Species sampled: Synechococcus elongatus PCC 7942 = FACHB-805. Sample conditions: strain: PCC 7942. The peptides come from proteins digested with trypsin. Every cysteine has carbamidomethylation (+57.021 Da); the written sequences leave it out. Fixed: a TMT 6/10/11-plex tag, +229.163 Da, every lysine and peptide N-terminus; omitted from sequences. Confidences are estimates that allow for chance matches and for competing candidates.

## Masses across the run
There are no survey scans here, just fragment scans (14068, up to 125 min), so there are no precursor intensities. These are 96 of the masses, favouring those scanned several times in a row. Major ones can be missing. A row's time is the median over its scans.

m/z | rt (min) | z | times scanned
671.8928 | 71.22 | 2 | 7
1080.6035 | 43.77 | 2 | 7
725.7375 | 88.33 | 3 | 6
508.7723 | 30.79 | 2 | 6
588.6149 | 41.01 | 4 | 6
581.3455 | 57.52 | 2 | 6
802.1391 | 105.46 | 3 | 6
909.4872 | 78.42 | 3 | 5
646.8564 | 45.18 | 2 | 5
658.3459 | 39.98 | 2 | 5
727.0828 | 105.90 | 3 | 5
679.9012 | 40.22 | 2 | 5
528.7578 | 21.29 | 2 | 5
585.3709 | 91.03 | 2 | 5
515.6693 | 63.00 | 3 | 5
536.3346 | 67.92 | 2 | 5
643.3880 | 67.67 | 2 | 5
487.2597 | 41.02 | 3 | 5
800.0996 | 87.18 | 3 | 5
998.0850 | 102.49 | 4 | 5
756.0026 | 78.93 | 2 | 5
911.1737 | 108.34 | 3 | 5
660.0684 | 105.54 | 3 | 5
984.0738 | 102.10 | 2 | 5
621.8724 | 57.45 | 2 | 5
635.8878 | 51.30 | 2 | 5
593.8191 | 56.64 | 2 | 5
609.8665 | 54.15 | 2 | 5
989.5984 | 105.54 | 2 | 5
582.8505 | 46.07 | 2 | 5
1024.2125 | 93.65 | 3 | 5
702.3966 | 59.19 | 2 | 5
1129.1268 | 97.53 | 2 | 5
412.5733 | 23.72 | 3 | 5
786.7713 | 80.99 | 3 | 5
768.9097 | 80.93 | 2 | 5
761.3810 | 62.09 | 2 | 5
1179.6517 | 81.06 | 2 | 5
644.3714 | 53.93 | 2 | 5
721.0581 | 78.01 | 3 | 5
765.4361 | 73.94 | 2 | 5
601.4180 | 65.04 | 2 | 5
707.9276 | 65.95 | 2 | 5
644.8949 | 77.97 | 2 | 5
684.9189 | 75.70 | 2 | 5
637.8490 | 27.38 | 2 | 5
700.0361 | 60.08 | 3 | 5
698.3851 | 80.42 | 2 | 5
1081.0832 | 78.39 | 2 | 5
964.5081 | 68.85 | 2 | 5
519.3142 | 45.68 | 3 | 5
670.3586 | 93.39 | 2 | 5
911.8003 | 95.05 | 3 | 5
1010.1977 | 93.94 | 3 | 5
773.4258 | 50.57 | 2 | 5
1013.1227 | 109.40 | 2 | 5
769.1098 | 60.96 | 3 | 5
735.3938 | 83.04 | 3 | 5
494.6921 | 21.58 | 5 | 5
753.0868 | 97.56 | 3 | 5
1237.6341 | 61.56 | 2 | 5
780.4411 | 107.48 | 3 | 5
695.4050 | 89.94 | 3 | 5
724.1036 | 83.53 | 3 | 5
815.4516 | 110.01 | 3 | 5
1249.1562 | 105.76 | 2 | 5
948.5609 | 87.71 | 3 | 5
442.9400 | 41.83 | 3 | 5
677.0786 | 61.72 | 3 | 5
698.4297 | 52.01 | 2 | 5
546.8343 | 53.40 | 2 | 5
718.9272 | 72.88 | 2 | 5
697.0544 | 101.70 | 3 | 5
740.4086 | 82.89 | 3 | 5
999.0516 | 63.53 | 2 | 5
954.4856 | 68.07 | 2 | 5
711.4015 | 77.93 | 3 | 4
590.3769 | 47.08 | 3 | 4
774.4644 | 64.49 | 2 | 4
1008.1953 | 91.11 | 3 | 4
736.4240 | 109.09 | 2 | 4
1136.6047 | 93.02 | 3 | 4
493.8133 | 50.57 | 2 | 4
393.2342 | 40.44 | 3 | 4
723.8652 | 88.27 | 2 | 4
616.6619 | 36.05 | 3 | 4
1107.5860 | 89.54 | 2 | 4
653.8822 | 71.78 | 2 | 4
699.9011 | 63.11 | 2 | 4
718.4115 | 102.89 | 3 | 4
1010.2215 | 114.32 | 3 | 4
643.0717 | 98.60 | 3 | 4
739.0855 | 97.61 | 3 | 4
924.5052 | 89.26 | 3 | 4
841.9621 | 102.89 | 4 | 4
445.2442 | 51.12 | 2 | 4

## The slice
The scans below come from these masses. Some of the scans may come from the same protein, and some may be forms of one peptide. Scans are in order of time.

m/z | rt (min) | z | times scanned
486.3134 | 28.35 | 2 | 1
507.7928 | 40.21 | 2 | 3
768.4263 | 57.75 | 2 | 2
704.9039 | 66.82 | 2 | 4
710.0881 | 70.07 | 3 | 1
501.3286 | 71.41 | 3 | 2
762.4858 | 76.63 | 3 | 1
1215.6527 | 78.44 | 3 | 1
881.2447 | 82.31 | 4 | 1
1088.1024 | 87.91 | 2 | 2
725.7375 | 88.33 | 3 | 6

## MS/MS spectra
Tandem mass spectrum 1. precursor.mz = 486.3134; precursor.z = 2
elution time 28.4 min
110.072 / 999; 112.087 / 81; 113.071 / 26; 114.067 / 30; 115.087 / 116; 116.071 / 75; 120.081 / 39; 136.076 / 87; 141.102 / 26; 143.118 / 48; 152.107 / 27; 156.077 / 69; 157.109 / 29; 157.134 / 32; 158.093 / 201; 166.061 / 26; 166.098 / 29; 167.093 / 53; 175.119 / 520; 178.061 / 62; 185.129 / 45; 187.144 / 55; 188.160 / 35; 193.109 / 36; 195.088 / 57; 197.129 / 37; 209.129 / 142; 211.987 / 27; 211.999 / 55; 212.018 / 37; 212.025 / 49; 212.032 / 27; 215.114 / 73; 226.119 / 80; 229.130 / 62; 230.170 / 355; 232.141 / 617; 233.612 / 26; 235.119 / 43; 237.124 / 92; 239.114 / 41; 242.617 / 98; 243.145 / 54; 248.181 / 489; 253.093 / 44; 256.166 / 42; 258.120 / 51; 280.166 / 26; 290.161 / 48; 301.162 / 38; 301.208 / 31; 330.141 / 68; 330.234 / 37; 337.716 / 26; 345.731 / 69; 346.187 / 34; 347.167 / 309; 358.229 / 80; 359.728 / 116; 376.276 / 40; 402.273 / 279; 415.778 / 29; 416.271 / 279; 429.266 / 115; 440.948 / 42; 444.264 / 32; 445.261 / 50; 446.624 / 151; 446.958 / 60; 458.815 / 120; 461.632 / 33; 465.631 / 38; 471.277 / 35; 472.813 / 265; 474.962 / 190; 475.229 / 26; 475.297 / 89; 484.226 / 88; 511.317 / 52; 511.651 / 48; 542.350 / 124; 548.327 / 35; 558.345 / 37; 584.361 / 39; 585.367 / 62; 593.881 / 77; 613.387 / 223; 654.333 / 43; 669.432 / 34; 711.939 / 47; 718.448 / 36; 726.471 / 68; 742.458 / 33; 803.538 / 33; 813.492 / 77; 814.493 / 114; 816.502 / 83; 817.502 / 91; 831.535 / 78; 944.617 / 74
Proposed peptides: {"QAIALAR": "90%"}
Protein: UspA domain-containing protein (Synpcc7942_0700, Q31QD7)
Peak assignments:
175.119	y1 +R
358.229	b1 +Q
429.266	b2 +A
542.350	b3 +I
613.387	b4 +A
726.471	b5 +L
157.109	y1-H2O
158.093	y1-NH3
229.130	y2-NH3
330.234	a1
112.087	imm(R-NH3)
230.170	tag ion

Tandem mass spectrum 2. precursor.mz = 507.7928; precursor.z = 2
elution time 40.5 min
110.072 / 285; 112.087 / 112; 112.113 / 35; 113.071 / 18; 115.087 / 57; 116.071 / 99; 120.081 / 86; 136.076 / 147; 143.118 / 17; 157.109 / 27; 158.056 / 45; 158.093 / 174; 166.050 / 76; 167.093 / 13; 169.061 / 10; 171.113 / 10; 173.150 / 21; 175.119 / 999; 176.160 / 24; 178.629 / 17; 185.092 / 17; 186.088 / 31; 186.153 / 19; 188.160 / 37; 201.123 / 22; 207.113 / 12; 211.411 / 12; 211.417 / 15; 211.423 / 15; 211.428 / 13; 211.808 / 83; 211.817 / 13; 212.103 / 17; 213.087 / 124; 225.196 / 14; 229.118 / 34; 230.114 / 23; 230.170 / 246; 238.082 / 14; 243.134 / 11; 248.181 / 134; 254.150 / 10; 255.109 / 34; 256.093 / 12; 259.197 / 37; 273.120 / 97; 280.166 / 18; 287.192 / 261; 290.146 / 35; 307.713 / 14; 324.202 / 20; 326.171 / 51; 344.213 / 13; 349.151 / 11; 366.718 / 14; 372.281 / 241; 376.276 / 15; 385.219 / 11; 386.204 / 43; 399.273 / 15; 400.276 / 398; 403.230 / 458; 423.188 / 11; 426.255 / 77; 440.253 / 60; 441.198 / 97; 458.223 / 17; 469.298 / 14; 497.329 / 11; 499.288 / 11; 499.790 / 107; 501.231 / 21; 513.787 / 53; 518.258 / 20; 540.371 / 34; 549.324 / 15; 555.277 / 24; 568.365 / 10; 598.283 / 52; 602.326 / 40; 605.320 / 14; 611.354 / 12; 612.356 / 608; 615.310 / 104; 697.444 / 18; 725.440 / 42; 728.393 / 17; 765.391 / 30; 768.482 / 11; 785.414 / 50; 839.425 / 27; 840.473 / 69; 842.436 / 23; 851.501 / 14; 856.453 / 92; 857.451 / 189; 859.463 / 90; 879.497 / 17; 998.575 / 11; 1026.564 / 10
Proposed peptides: {"GLPDLDR": "99%"}
Protein: UspA domain-containing protein (Synpcc7942_0700, Q31QD7)
Peak assignments:
175.119	y1 +R
290.146	y2 +D
403.230	y3 +L
518.258	y4 +D
615.310	y5 +P
728.393	y6 +L
287.192	b1 +G
400.276	b2 +L
497.329	b3 +P
612.356	b4 +D
725.440	b5 +L
840.473	b6 +D
157.109	y1-H2O
158.093	y1-NH3
273.120	y2-NH3
385.219	y3-H2O
386.204	y3-NH3
501.231	y4-NH3
598.283	y5-NH3
259.197	a1
372.281	a2
697.444	a5
185.092	int PD-CO
201.123	int DL-CO
213.087	int PD
229.118	int DL
326.171	int LPD
441.198	int PDLD
112.087	imm(R-NH3)
230.170	tag ion

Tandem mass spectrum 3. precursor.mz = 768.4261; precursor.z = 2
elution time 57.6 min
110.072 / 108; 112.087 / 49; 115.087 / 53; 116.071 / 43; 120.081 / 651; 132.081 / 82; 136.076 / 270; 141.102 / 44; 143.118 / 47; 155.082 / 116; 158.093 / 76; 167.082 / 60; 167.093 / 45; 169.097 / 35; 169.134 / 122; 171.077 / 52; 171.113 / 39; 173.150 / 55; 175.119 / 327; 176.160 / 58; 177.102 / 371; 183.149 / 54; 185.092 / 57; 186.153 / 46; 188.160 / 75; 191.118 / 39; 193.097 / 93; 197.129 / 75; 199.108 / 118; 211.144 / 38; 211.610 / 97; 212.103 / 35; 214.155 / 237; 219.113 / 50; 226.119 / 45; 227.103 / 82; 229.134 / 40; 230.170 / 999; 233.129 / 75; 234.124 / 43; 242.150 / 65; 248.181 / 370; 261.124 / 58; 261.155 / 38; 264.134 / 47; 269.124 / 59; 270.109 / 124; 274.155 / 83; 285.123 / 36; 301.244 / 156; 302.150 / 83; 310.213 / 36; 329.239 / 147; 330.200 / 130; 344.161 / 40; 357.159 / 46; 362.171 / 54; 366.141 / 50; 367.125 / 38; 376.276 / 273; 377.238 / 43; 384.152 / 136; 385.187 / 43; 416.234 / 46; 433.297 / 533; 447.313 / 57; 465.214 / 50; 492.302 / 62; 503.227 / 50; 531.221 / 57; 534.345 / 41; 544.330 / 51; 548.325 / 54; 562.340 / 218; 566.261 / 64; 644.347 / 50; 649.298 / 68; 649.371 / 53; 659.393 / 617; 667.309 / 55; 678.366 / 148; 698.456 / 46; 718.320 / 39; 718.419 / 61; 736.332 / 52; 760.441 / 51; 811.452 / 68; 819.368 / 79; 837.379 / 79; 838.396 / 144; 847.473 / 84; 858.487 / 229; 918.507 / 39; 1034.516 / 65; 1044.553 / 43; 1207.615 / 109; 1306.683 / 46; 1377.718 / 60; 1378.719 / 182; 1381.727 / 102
Proposed peptides: {"VYADCPVLLTR": "99%"}
Protein: UspA domain-containing protein (Synpcc7942_0700, Q31QD7)
Peak assignments:
175.119	y1 +R
698.456	y6
858.487	y7 +C
1044.553	y9 +AD
1207.615	y10 +Y
329.239	b1 +V
492.302	b2 +Y
678.366	b4 +AD
838.396	b5 +C
1034.516	b7 +PV
158.093	y1-NH3
301.244	a1
112.087	imm(R-NH3)
136.076	imm(Y)
230.170	tag ion

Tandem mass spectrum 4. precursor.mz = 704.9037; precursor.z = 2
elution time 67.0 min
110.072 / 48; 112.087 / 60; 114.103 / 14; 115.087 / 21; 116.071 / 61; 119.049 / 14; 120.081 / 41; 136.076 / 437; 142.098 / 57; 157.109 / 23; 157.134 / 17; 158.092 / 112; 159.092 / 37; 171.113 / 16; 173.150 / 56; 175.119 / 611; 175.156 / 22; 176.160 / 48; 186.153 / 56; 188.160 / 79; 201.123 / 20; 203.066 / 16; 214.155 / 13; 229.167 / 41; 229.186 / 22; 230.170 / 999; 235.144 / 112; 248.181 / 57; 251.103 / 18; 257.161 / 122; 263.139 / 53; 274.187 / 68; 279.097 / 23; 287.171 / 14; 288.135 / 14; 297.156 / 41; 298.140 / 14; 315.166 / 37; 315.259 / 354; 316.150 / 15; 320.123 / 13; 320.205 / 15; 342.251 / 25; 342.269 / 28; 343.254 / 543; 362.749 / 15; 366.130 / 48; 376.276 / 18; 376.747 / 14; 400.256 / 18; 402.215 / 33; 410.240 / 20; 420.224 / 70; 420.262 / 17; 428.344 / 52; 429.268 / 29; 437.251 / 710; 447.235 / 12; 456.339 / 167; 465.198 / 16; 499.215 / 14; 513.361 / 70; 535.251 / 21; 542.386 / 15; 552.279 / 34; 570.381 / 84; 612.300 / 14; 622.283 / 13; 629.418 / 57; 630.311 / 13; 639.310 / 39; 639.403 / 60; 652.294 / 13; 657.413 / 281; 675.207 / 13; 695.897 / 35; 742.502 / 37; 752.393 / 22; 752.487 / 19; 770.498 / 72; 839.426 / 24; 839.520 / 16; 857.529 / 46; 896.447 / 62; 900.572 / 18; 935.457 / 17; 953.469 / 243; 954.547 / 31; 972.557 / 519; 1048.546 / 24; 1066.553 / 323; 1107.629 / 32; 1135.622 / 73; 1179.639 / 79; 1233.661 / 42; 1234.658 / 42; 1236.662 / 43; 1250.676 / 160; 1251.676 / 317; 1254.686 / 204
Proposed peptides: {"LLGGSISDYVR": "99%"}
Protein: UspA domain-containing protein (Synpcc7942_0700, Q31QD7)
Peak assignments:
175.119	y1 +R
274.187	y2 +V
437.251	y3 +Y
552.279	y4 +D
639.310	y5 +S
752.393	y6 +I
839.426	y7 +S
896.447	y8 +G
953.469	y9 +G
1066.553	y10 +L
343.254	b1 +L
456.339	b2 +L
513.361	b3 +G
570.381	b4 +G
657.413	b5 +S
770.498	b6 +I
857.529	b7 +S
972.557	b8 +D
1135.622	b9 +Y
157.109	y1-H2O
158.092	y1-NH3
257.161	y2-NH3
535.251	y4-NH3
622.283	y5-NH3
935.457	y9-H2O
1048.546	y10-H2O
639.403	b5-H2O
752.487	b6-H2O
839.520	b7-H2O
954.547	b8-H2O
315.259	a1
428.344	a2
542.386	a4
629.418	a5
742.502	a6
1107.629	a9
695.897	precursor-H2O++
171.113	int LG
201.123	int SI
203.066	int SD
235.144	int YV-CO
251.103	int DY-CO
263.139	int YV
279.097	int DY
298.140	int ISD-H2O
315.166	int LGGS
316.150	int ISD
366.130	int SDY
465.198	int SDYV
112.087	imm(R-NH3)
136.076	imm(Y)
230.170	tag ion

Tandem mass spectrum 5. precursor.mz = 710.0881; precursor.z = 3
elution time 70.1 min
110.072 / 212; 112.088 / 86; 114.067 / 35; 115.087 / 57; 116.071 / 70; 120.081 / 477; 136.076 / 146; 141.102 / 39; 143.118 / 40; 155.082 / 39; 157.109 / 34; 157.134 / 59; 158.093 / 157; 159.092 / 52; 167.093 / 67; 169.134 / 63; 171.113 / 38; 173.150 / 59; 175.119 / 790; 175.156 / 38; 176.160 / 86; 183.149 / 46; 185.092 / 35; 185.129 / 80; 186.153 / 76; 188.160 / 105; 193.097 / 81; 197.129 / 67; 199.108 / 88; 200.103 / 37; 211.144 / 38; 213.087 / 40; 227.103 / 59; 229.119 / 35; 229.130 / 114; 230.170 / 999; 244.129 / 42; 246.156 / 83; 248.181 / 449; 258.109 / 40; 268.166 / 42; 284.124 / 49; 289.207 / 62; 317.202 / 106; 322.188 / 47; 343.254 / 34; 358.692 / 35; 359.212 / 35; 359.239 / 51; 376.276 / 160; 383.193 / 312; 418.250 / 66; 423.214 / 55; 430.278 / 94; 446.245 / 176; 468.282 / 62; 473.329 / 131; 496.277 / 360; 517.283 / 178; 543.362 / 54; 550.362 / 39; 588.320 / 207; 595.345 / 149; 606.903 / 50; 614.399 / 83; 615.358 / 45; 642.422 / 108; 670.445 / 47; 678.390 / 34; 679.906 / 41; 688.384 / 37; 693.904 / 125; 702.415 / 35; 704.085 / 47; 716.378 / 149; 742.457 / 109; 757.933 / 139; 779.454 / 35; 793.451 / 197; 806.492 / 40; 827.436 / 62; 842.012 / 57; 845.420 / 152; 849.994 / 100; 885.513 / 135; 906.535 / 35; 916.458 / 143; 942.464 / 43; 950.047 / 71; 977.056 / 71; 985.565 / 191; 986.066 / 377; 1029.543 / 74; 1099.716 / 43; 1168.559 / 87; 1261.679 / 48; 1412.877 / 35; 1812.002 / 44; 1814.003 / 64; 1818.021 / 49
Proposed peptides: {"SEAAQEALKQAIALAR": "99%"}
Protein: UspA domain-containing protein (Synpcc7942_0700, Q31QD7)
Peak assignments:
175.119	y1 +R
246.156	y2 +A
359.239	y3 +L
430.278	y4 +A
543.362	y5 +I
614.399	y6 +A
742.457	y7 +Q
1099.716	y8 +K
550.362	y8++
606.903	y9++ +L
642.422	y10++ +A
1412.877	y11 +E
806.492	y13++ +AQ
842.012	y14++ +A
906.535	y15++ +E
317.202	b1 +S
446.245	b2 +E
517.283	b3 +A
588.320	b4 +A
716.378	b5 +Q
845.420	b6 +E
916.458	b7 +A
1029.543	b8 +L
693.904	b9++ +K
757.933	b10++ +Q
793.451	b11++ +A
849.994	b12++ +I
885.513	b13++ +A
157.109	y1-H2O
158.093	y1-NH3
229.130	y2-NH3
289.207	a1
418.250	a2
688.384	a5
704.085	precursor-H2O+++
670.445	int ALKQ
112.088	imm(R-NH3)
230.170	tag ion

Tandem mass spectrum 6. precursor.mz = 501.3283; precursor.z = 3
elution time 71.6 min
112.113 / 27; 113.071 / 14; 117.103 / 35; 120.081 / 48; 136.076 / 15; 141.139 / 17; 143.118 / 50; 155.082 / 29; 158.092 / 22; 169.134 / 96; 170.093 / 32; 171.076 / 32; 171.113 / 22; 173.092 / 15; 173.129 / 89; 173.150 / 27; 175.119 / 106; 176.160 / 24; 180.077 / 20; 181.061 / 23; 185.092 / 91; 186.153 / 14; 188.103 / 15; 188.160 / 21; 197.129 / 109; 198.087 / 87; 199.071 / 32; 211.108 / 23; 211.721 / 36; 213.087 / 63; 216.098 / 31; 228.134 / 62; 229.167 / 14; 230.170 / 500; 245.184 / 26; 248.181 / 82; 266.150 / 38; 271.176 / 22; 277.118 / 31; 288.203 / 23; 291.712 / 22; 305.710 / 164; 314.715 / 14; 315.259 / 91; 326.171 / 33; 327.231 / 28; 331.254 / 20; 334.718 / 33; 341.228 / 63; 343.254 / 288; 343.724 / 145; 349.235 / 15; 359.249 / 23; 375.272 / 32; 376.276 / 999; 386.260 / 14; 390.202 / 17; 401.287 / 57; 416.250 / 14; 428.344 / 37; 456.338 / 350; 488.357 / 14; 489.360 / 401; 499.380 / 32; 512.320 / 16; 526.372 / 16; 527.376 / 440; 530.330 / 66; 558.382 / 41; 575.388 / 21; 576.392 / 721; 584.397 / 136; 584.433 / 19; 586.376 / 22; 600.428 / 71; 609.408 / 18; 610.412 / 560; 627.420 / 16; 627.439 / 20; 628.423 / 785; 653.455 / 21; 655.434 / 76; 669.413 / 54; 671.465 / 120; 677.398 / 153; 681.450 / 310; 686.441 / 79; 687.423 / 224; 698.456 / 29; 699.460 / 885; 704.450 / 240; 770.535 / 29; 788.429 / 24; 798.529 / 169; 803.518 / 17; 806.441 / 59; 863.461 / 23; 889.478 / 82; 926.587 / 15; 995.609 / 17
Proposed peptides: {"LLATAVQSLK": "99%"}
Protein: UspA domain-containing protein (Synpcc7942_0700, Q31QD7)
Peak assignments:
376.276	y1 +K
489.360	y2 +L
245.184	y2++
576.392	y3 +S
704.450	y4 +Q
803.518	y5 +V
343.254	b1 +L
456.338	b2 +L
527.376	b3 +A
628.423	b4 +T
699.460	b5 +A
798.529	b6 +V
926.587	b7 +Q
359.249	y1-NH3
558.382	y3-H2O
686.441	y4-H2O
687.423	y4-NH3
343.724	y4-H2O++
610.412	b4-H2O
681.450	b5-H2O
995.609	b8-H2O
315.259	a1
428.344	a2
499.380	a3
600.428	a4
671.465	a5
770.535	a6
143.118	int AV-CO
155.082	int AT-H2O
171.113	int AV
173.092	int AT
188.103	int QS-CO
198.087	int QS-H2O
216.098	int QS
228.134	int VQ
230.170	tag ion

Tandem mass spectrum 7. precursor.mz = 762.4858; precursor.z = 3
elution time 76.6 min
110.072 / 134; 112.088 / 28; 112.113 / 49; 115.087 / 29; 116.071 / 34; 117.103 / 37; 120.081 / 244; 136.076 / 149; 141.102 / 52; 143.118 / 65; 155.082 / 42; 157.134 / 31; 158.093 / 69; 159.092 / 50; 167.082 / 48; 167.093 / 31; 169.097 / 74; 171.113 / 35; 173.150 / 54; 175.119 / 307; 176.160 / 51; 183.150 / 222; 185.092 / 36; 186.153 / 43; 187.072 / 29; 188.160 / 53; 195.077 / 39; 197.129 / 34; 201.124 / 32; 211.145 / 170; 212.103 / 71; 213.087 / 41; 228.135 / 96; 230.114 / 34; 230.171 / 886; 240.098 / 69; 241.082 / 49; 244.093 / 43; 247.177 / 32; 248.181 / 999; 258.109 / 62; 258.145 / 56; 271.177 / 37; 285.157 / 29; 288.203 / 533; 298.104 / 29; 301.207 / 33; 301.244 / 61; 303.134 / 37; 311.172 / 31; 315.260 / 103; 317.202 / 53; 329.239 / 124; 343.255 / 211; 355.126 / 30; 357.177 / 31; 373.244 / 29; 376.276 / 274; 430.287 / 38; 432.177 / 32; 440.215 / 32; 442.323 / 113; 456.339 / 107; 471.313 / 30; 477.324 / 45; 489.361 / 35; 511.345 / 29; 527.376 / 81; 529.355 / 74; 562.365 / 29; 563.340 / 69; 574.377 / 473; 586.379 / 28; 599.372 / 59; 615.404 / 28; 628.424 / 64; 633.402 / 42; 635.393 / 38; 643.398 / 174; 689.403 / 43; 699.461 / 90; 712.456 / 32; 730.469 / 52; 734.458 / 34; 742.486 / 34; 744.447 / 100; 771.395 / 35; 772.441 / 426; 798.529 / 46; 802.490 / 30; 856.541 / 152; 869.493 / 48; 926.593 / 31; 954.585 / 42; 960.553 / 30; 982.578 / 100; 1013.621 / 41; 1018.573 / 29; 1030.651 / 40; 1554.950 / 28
Compared with scan 6, this peptide measures about 783.47 Da heavier. Shared peaks include that scan's b1, b2, b3, b4, b5, b6, b7 and y1.
Proposed peptides: {"LLATAVQSLKLDPTK": "99%"}
Protein: UspA domain-containing protein (Synpcc7942_0700, Q31QD7)
Peak assignments:
376.276	y1 +K
477.324	y2 +T
574.377	y3 +P
689.403	y4 +D
802.490	y5 +L
343.255	b1 +L
456.339	b2 +L
527.376	b3 +A
628.424	b4 +T
699.461	b5 +A
798.529	b6 +V
926.593	b7 +Q
1013.621	b8 +S
742.486	b10++ +LK
856.541	b12++ +LD
315.260	a1
230.171	tag ion

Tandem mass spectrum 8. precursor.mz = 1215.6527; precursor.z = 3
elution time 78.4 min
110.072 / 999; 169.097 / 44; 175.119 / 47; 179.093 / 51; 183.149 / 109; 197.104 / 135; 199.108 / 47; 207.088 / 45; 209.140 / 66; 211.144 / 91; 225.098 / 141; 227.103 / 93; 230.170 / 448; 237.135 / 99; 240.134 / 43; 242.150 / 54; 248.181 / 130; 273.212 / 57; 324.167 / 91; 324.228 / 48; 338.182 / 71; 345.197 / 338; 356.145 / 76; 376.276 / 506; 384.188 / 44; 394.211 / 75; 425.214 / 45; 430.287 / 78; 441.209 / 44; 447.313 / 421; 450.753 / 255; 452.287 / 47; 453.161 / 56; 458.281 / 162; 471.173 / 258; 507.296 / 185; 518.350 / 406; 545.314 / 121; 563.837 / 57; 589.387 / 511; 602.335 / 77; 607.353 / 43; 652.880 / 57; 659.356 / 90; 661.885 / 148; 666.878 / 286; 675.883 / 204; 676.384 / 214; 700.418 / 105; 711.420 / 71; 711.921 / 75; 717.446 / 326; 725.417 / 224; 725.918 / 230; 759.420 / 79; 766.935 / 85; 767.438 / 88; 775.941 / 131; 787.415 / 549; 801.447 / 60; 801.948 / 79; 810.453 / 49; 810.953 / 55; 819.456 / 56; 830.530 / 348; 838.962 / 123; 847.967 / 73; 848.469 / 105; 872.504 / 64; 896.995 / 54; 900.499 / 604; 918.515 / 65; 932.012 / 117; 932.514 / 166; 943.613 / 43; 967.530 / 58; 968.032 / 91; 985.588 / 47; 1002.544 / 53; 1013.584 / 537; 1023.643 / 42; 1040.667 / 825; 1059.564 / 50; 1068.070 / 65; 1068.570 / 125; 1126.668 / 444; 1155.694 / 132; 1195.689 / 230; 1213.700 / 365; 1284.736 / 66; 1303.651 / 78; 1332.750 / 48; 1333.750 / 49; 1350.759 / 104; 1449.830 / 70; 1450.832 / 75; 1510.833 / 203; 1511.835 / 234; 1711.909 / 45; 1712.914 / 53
Proposed peptides: {"DISGGQLLLSHVTSGPAASNPEEDPILQAAAK": "99%"}
Protein: UspA domain-containing protein (Synpcc7942_0700, Q31QD7)
Peak assignments:
376.276	y1 +K
447.313	y2 +A
518.350	y3 +A
589.387	y4 +A
717.446	y5 +Q
830.530	y6 +L
943.613	y7 +I
1040.667	y8 +P
1155.694	y9 +D
1284.736	y10 +E
1510.833	y12 +PE
1711.909	y14 +SN
345.197	b1 +D
458.281	b2 +I
545.314	b3 +S
602.335	b4 +G
659.356	b5 +G
787.415	b6 +Q
900.499	b7 +L
1013.584	b8 +L
1126.668	b9 +L
1213.700	b10 +S
1350.759	b11 +H
675.883	b11++
1449.830	b12 +V
725.417	b12++
775.941	b13++ +T
819.456	b14++ +S
847.967	b15++ +G
932.012	b17++ +PA
967.530	b18++ +A
1068.070	b20++ +SN
700.418	y5-NH3
1023.643	y8-NH3
1195.689	b10-H2O
1332.750	b11-H2O
666.878	b11-H2O++
766.935	b13-H2O++
810.453	b14-H2O++
838.962	b15-H2O++
1059.564	b20-NH3++
430.287	a2
759.420	a6
872.504	a7
985.588	a8
169.097	int PA
183.149	int PI-CO
197.104	int SH-CO
199.108	int PE-CO
207.088	int SH-H2O
209.140	int HV-CO
211.144	int PI
225.098	int SH
227.103	int PE
237.135	int HV
240.134	int PAA
242.150	int QL
324.167	int SHV
324.228	int PIL
338.182	int LSH
356.145	int PEE
425.214	int SHVT
441.209	int PAASN
452.287	int PILQ
471.173	int PEED
110.072	imm(H)
230.170	tag ion
676.384	b11++ 13C
725.918	b12++ 13C
767.438	b13-H2O++ 13C
810.953	b14-H2O++ 13C
848.469	b15++ 13C
932.514	b17++ 13C
968.032	b18++ 13C
1068.570	b20++ 13C
1333.750	b11-H2O 13C
1450.832	b12 13C
1511.835	y12 13C
1712.914	y14 13C

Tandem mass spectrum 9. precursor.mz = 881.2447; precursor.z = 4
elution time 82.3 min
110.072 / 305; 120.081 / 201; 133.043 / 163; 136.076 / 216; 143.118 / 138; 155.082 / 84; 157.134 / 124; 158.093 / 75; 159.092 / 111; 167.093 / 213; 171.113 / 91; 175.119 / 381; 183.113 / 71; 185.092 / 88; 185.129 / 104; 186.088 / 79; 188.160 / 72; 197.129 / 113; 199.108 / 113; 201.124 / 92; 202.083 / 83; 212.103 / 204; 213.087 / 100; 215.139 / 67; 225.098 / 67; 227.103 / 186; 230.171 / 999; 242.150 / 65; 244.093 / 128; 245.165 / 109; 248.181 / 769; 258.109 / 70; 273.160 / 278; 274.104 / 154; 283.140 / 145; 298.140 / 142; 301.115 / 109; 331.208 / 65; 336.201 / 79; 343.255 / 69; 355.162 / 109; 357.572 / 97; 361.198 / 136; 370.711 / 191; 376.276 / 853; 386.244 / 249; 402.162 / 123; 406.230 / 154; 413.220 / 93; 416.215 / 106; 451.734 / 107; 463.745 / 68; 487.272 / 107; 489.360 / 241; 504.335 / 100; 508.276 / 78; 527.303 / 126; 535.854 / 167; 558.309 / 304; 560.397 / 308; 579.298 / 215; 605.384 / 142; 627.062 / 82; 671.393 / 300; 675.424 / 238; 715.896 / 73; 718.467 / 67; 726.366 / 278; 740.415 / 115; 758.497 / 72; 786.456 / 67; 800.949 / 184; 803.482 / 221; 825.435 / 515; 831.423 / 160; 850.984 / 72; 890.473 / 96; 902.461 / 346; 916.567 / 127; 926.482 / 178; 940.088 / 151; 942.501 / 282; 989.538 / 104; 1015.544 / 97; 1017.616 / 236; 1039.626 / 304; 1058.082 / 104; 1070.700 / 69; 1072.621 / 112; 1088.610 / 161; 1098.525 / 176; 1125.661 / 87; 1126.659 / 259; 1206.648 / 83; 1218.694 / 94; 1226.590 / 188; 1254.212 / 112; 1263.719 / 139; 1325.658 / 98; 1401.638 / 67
Proposed peptides: {"AGEAICAIAADANADLLILGSPDRRPTIAK": "90%"}
Protein: UspA domain-containing protein (Synpcc7942_0700, Q31QD7)
Peak assignments:
376.276	y1 +K
560.397	y3 +IA
758.497	y5 +PT
1070.700	y7 +RR
535.854	y7++
357.572	y7+++
940.088	y15++
627.062	y15+++
1125.661	y19++
1218.694	y21++ +AD
1254.212	y22++ +A
487.272	b3 +AGE
558.309	b4 +A
671.393	b5 +I
831.423	b6 +C
902.461	b7 +A
1015.544	b8 +I
258.109	int GEA
301.115	int DAN
133.043	imm(C(cam))
230.171	tag ion

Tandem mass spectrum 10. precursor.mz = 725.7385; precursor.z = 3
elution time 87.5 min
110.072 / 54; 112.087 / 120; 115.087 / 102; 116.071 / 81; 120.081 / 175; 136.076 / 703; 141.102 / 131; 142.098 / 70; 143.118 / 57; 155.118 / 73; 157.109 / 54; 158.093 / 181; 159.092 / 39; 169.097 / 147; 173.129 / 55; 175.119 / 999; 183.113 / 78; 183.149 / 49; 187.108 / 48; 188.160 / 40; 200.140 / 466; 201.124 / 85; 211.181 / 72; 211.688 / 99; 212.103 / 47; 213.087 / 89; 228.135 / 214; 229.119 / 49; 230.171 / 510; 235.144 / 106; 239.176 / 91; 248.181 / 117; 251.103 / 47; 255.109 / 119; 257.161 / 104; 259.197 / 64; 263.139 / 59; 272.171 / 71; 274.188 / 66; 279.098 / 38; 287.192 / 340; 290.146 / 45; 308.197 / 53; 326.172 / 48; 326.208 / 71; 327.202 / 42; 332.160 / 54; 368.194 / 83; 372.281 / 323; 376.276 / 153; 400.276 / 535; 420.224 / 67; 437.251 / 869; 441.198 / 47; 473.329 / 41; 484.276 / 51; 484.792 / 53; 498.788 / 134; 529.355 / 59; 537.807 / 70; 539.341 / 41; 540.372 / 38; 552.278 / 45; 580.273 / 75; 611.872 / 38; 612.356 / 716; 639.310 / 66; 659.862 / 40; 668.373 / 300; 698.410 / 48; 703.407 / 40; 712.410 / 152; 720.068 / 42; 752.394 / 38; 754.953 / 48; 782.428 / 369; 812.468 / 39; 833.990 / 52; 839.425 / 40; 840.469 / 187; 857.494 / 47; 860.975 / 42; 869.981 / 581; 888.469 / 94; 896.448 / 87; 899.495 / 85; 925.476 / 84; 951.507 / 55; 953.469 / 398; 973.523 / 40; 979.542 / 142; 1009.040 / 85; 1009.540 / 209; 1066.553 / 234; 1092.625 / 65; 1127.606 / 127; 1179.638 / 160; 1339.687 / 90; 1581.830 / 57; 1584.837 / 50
Compared with scan 4, this peptide measures about 766.40 Da heavier. Shared peaks include scan 4's y3, y4, y5, y6, y7, y8, y9 and y10.
Proposed peptides: {"GLPDLDRLLGGSISDYVR": "99%"}
Protein: UspA domain-containing protein (Synpcc7942_0700, Q31QD7)
Peak assignments:
175.119	y1 +R
274.188	y2 +V
437.251	y3 +Y
552.278	y4 +D
639.310	y5 +S
752.394	y6 +I
839.425	y7 +S
896.448	y8 +G
953.469	y9 +G
1066.553	y10 +L
1179.638	y11 +L
668.373	y12++ +R
782.428	y14++ +LD
888.469	y16++ +PD
287.192	b1 +G
400.276	b2 +L
612.356	b4 +PD
840.469	b6 +LD
498.788	b7++ +R
611.872	b9++ +LL
712.410	b12++ +GGS
812.468	b14++ +IS
869.981	b15++ +D
951.507	b16++ +Y
157.109	y1-H2O
158.093	y1-NH3
257.161	y2-NH3
659.862	y12-NH3++
979.542	b7-NH3
1092.625	b8-NH3
703.407	b12-H2O++
860.975	b15-H2O++
259.197	a1
372.281	a2
720.068	precursor-NH3+++
173.129	int SI-CO
183.113	int SI-H2O
201.124	int SI
213.087	int PD
228.135	int LGG
229.119	int DL
235.144	int YV-CO
251.103	int DY-CO
263.139	int YV
279.098	int DY
326.172	int LPD
441.198	int PDLD
112.087	imm(R-NH3)
136.076	imm(Y)
230.171	tag ion

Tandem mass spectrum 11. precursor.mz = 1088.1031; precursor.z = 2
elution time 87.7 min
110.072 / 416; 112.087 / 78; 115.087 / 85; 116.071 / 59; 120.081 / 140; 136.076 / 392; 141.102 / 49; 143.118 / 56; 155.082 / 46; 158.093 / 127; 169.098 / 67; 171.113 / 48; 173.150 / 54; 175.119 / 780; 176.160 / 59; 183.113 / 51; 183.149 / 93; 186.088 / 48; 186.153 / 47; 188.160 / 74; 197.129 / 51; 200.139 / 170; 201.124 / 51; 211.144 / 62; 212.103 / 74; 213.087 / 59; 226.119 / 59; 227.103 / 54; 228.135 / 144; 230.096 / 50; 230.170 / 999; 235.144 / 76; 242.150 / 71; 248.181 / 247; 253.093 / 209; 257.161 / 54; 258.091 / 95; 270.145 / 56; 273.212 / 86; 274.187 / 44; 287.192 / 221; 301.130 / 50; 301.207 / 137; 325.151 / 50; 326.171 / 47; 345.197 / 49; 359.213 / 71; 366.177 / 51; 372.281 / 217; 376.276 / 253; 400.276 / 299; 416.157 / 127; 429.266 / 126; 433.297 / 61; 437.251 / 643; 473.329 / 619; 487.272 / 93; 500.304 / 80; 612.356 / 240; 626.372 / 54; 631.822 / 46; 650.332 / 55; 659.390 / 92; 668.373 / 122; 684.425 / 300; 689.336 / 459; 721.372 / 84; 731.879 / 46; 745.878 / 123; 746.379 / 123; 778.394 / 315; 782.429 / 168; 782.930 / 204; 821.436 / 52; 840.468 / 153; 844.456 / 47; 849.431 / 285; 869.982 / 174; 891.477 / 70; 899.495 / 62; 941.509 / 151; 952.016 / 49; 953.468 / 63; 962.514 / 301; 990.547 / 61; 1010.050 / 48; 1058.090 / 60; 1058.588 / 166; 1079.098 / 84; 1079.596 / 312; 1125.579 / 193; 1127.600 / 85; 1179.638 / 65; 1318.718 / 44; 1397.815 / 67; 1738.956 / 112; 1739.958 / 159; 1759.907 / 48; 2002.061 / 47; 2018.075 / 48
Same neutral mass as scan 10, in a different charge state and at about the same time. Recurring here: that scan's b15++, y1, y2, y3, y9, y11, y12++ and y14++.
Proposed peptides: {"GLPDLDRLLGGSISDYVR": "99%"}
Protein: UspA domain-containing protein (Synpcc7942_0700, Q31QD7)
Peak assignments:
175.119	y1 +R
274.187	y2 +V
437.251	y3 +Y
953.468	y9
1179.638	y11 +LL
668.373	y12++ +R
782.429	y14++ +LD
287.192	b1 +G
400.276	b2 +L
612.356	b4 +PD
840.468	b6 +LD
1738.956	b15
869.982	b15++
158.093	y1-NH3
257.161	y2-NH3
1318.718	y12-NH3
372.281	a2
1079.098	precursor-H2O++
1079.596	precursor-NH3++
228.135	int LGG
326.171	int LPD
112.087	imm(R-NH3)
136.076	imm(Y)
230.170	tag ion
782.930	y14++ 13C
1739.958	b15 13C

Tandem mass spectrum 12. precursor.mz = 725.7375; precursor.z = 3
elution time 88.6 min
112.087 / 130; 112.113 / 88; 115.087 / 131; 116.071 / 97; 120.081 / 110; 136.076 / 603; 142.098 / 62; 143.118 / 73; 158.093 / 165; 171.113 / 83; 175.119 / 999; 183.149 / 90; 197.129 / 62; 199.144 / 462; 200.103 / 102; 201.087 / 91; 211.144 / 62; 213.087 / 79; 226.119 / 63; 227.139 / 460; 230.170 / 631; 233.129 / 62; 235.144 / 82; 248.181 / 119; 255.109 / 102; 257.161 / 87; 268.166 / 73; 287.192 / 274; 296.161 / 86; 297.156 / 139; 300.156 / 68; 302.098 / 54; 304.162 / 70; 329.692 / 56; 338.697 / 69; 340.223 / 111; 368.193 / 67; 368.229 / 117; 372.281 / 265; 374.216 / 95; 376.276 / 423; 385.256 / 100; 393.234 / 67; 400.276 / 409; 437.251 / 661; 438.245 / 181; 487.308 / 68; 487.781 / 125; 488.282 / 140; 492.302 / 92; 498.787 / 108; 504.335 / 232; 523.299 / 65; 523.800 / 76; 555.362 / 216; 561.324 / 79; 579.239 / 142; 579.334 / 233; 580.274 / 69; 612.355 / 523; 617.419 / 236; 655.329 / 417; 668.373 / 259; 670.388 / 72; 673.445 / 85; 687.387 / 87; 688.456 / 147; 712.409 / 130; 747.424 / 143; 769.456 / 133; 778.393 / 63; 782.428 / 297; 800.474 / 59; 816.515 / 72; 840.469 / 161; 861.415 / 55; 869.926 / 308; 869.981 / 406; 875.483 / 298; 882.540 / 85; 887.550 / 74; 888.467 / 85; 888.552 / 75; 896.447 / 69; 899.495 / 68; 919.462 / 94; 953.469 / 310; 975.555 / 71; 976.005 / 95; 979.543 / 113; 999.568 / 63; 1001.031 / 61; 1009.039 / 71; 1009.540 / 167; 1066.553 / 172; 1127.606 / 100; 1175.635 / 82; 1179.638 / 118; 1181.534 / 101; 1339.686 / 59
Same neutral mass as scan 11, at another charge. Shared peaks include scan 11's b6, b15++, y1, y3, y9, y11, y12++ and y14++.
Proposed peptides: {"GLPDLDRLLGGSISDYVR": "99%"}
Protein: UspA domain-containing protein (Synpcc7942_0700, Q31QD7)
Peak assignments:
175.119	y1 +R
437.251	y3 +YV
896.447	y8
953.469	y9 +G
1066.553	y10 +L
1179.638	y11 +L
668.373	y12++ +R
782.428	y14++ +LD
888.467	y16++ +PD
287.192	b1 +G
400.276	b2 +L
612.355	b4 +PD
840.469	b6 +LD
498.787	b7++ +R
712.409	b12++
869.981	b15++ +ISD
158.093	y1-NH3
257.161	y2-NH3
979.543	b7-NH3
372.281	a2
112.087	imm(R-NH3)
136.076	imm(Y)
230.170	tag ion

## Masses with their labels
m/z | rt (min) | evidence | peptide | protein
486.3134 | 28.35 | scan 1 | QAIALAR | UspA domain-containing protein (Q31QD7)
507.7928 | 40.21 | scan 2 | GLPDLDR | UspA domain-containing protein (Q31QD7)
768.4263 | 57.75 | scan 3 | VYADCPVLLTR | UspA domain-containing protein (Q31QD7)
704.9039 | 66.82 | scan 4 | LLGGSISDYVR | UspA domain-containing protein (Q31QD7)
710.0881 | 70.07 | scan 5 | SEAAQEALKQAIALAR | UspA domain-containing protein (Q31QD7)
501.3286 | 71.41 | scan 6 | LLATAVQSLK | UspA domain-containing protein (Q31QD7)
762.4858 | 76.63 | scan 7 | LLATAVQSLKLDPTK | UspA domain-containing protein (Q31QD7)
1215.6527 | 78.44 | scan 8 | DISGGQLLLSHVTSGPAASNPEEDPILQAAAK | UspA domain-containing protein (Q31QD7)
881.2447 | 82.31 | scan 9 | AGEAICAIAADANADLLILGSPDRRPTIAK | UspA domain-containing protein (Q31QD7)
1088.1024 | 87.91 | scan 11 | GLPDLDRLLGGSISDYVR | UspA domain-containing protein (Q31QD7)
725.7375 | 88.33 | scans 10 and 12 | GLPDLDRLLGGSISDYVR | UspA domain-containing protein (Q31QD7)

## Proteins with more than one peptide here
- Scans 1, 2, 3, 4, 5, 6, 7, 8, 9, 10, 11 and 12: 10 peptides of UspA domain-containing protein (Synpcc7942_0700, Q31QD7). These scans cover residues 87-101, 179-226 and 245-303 of its 306 residues.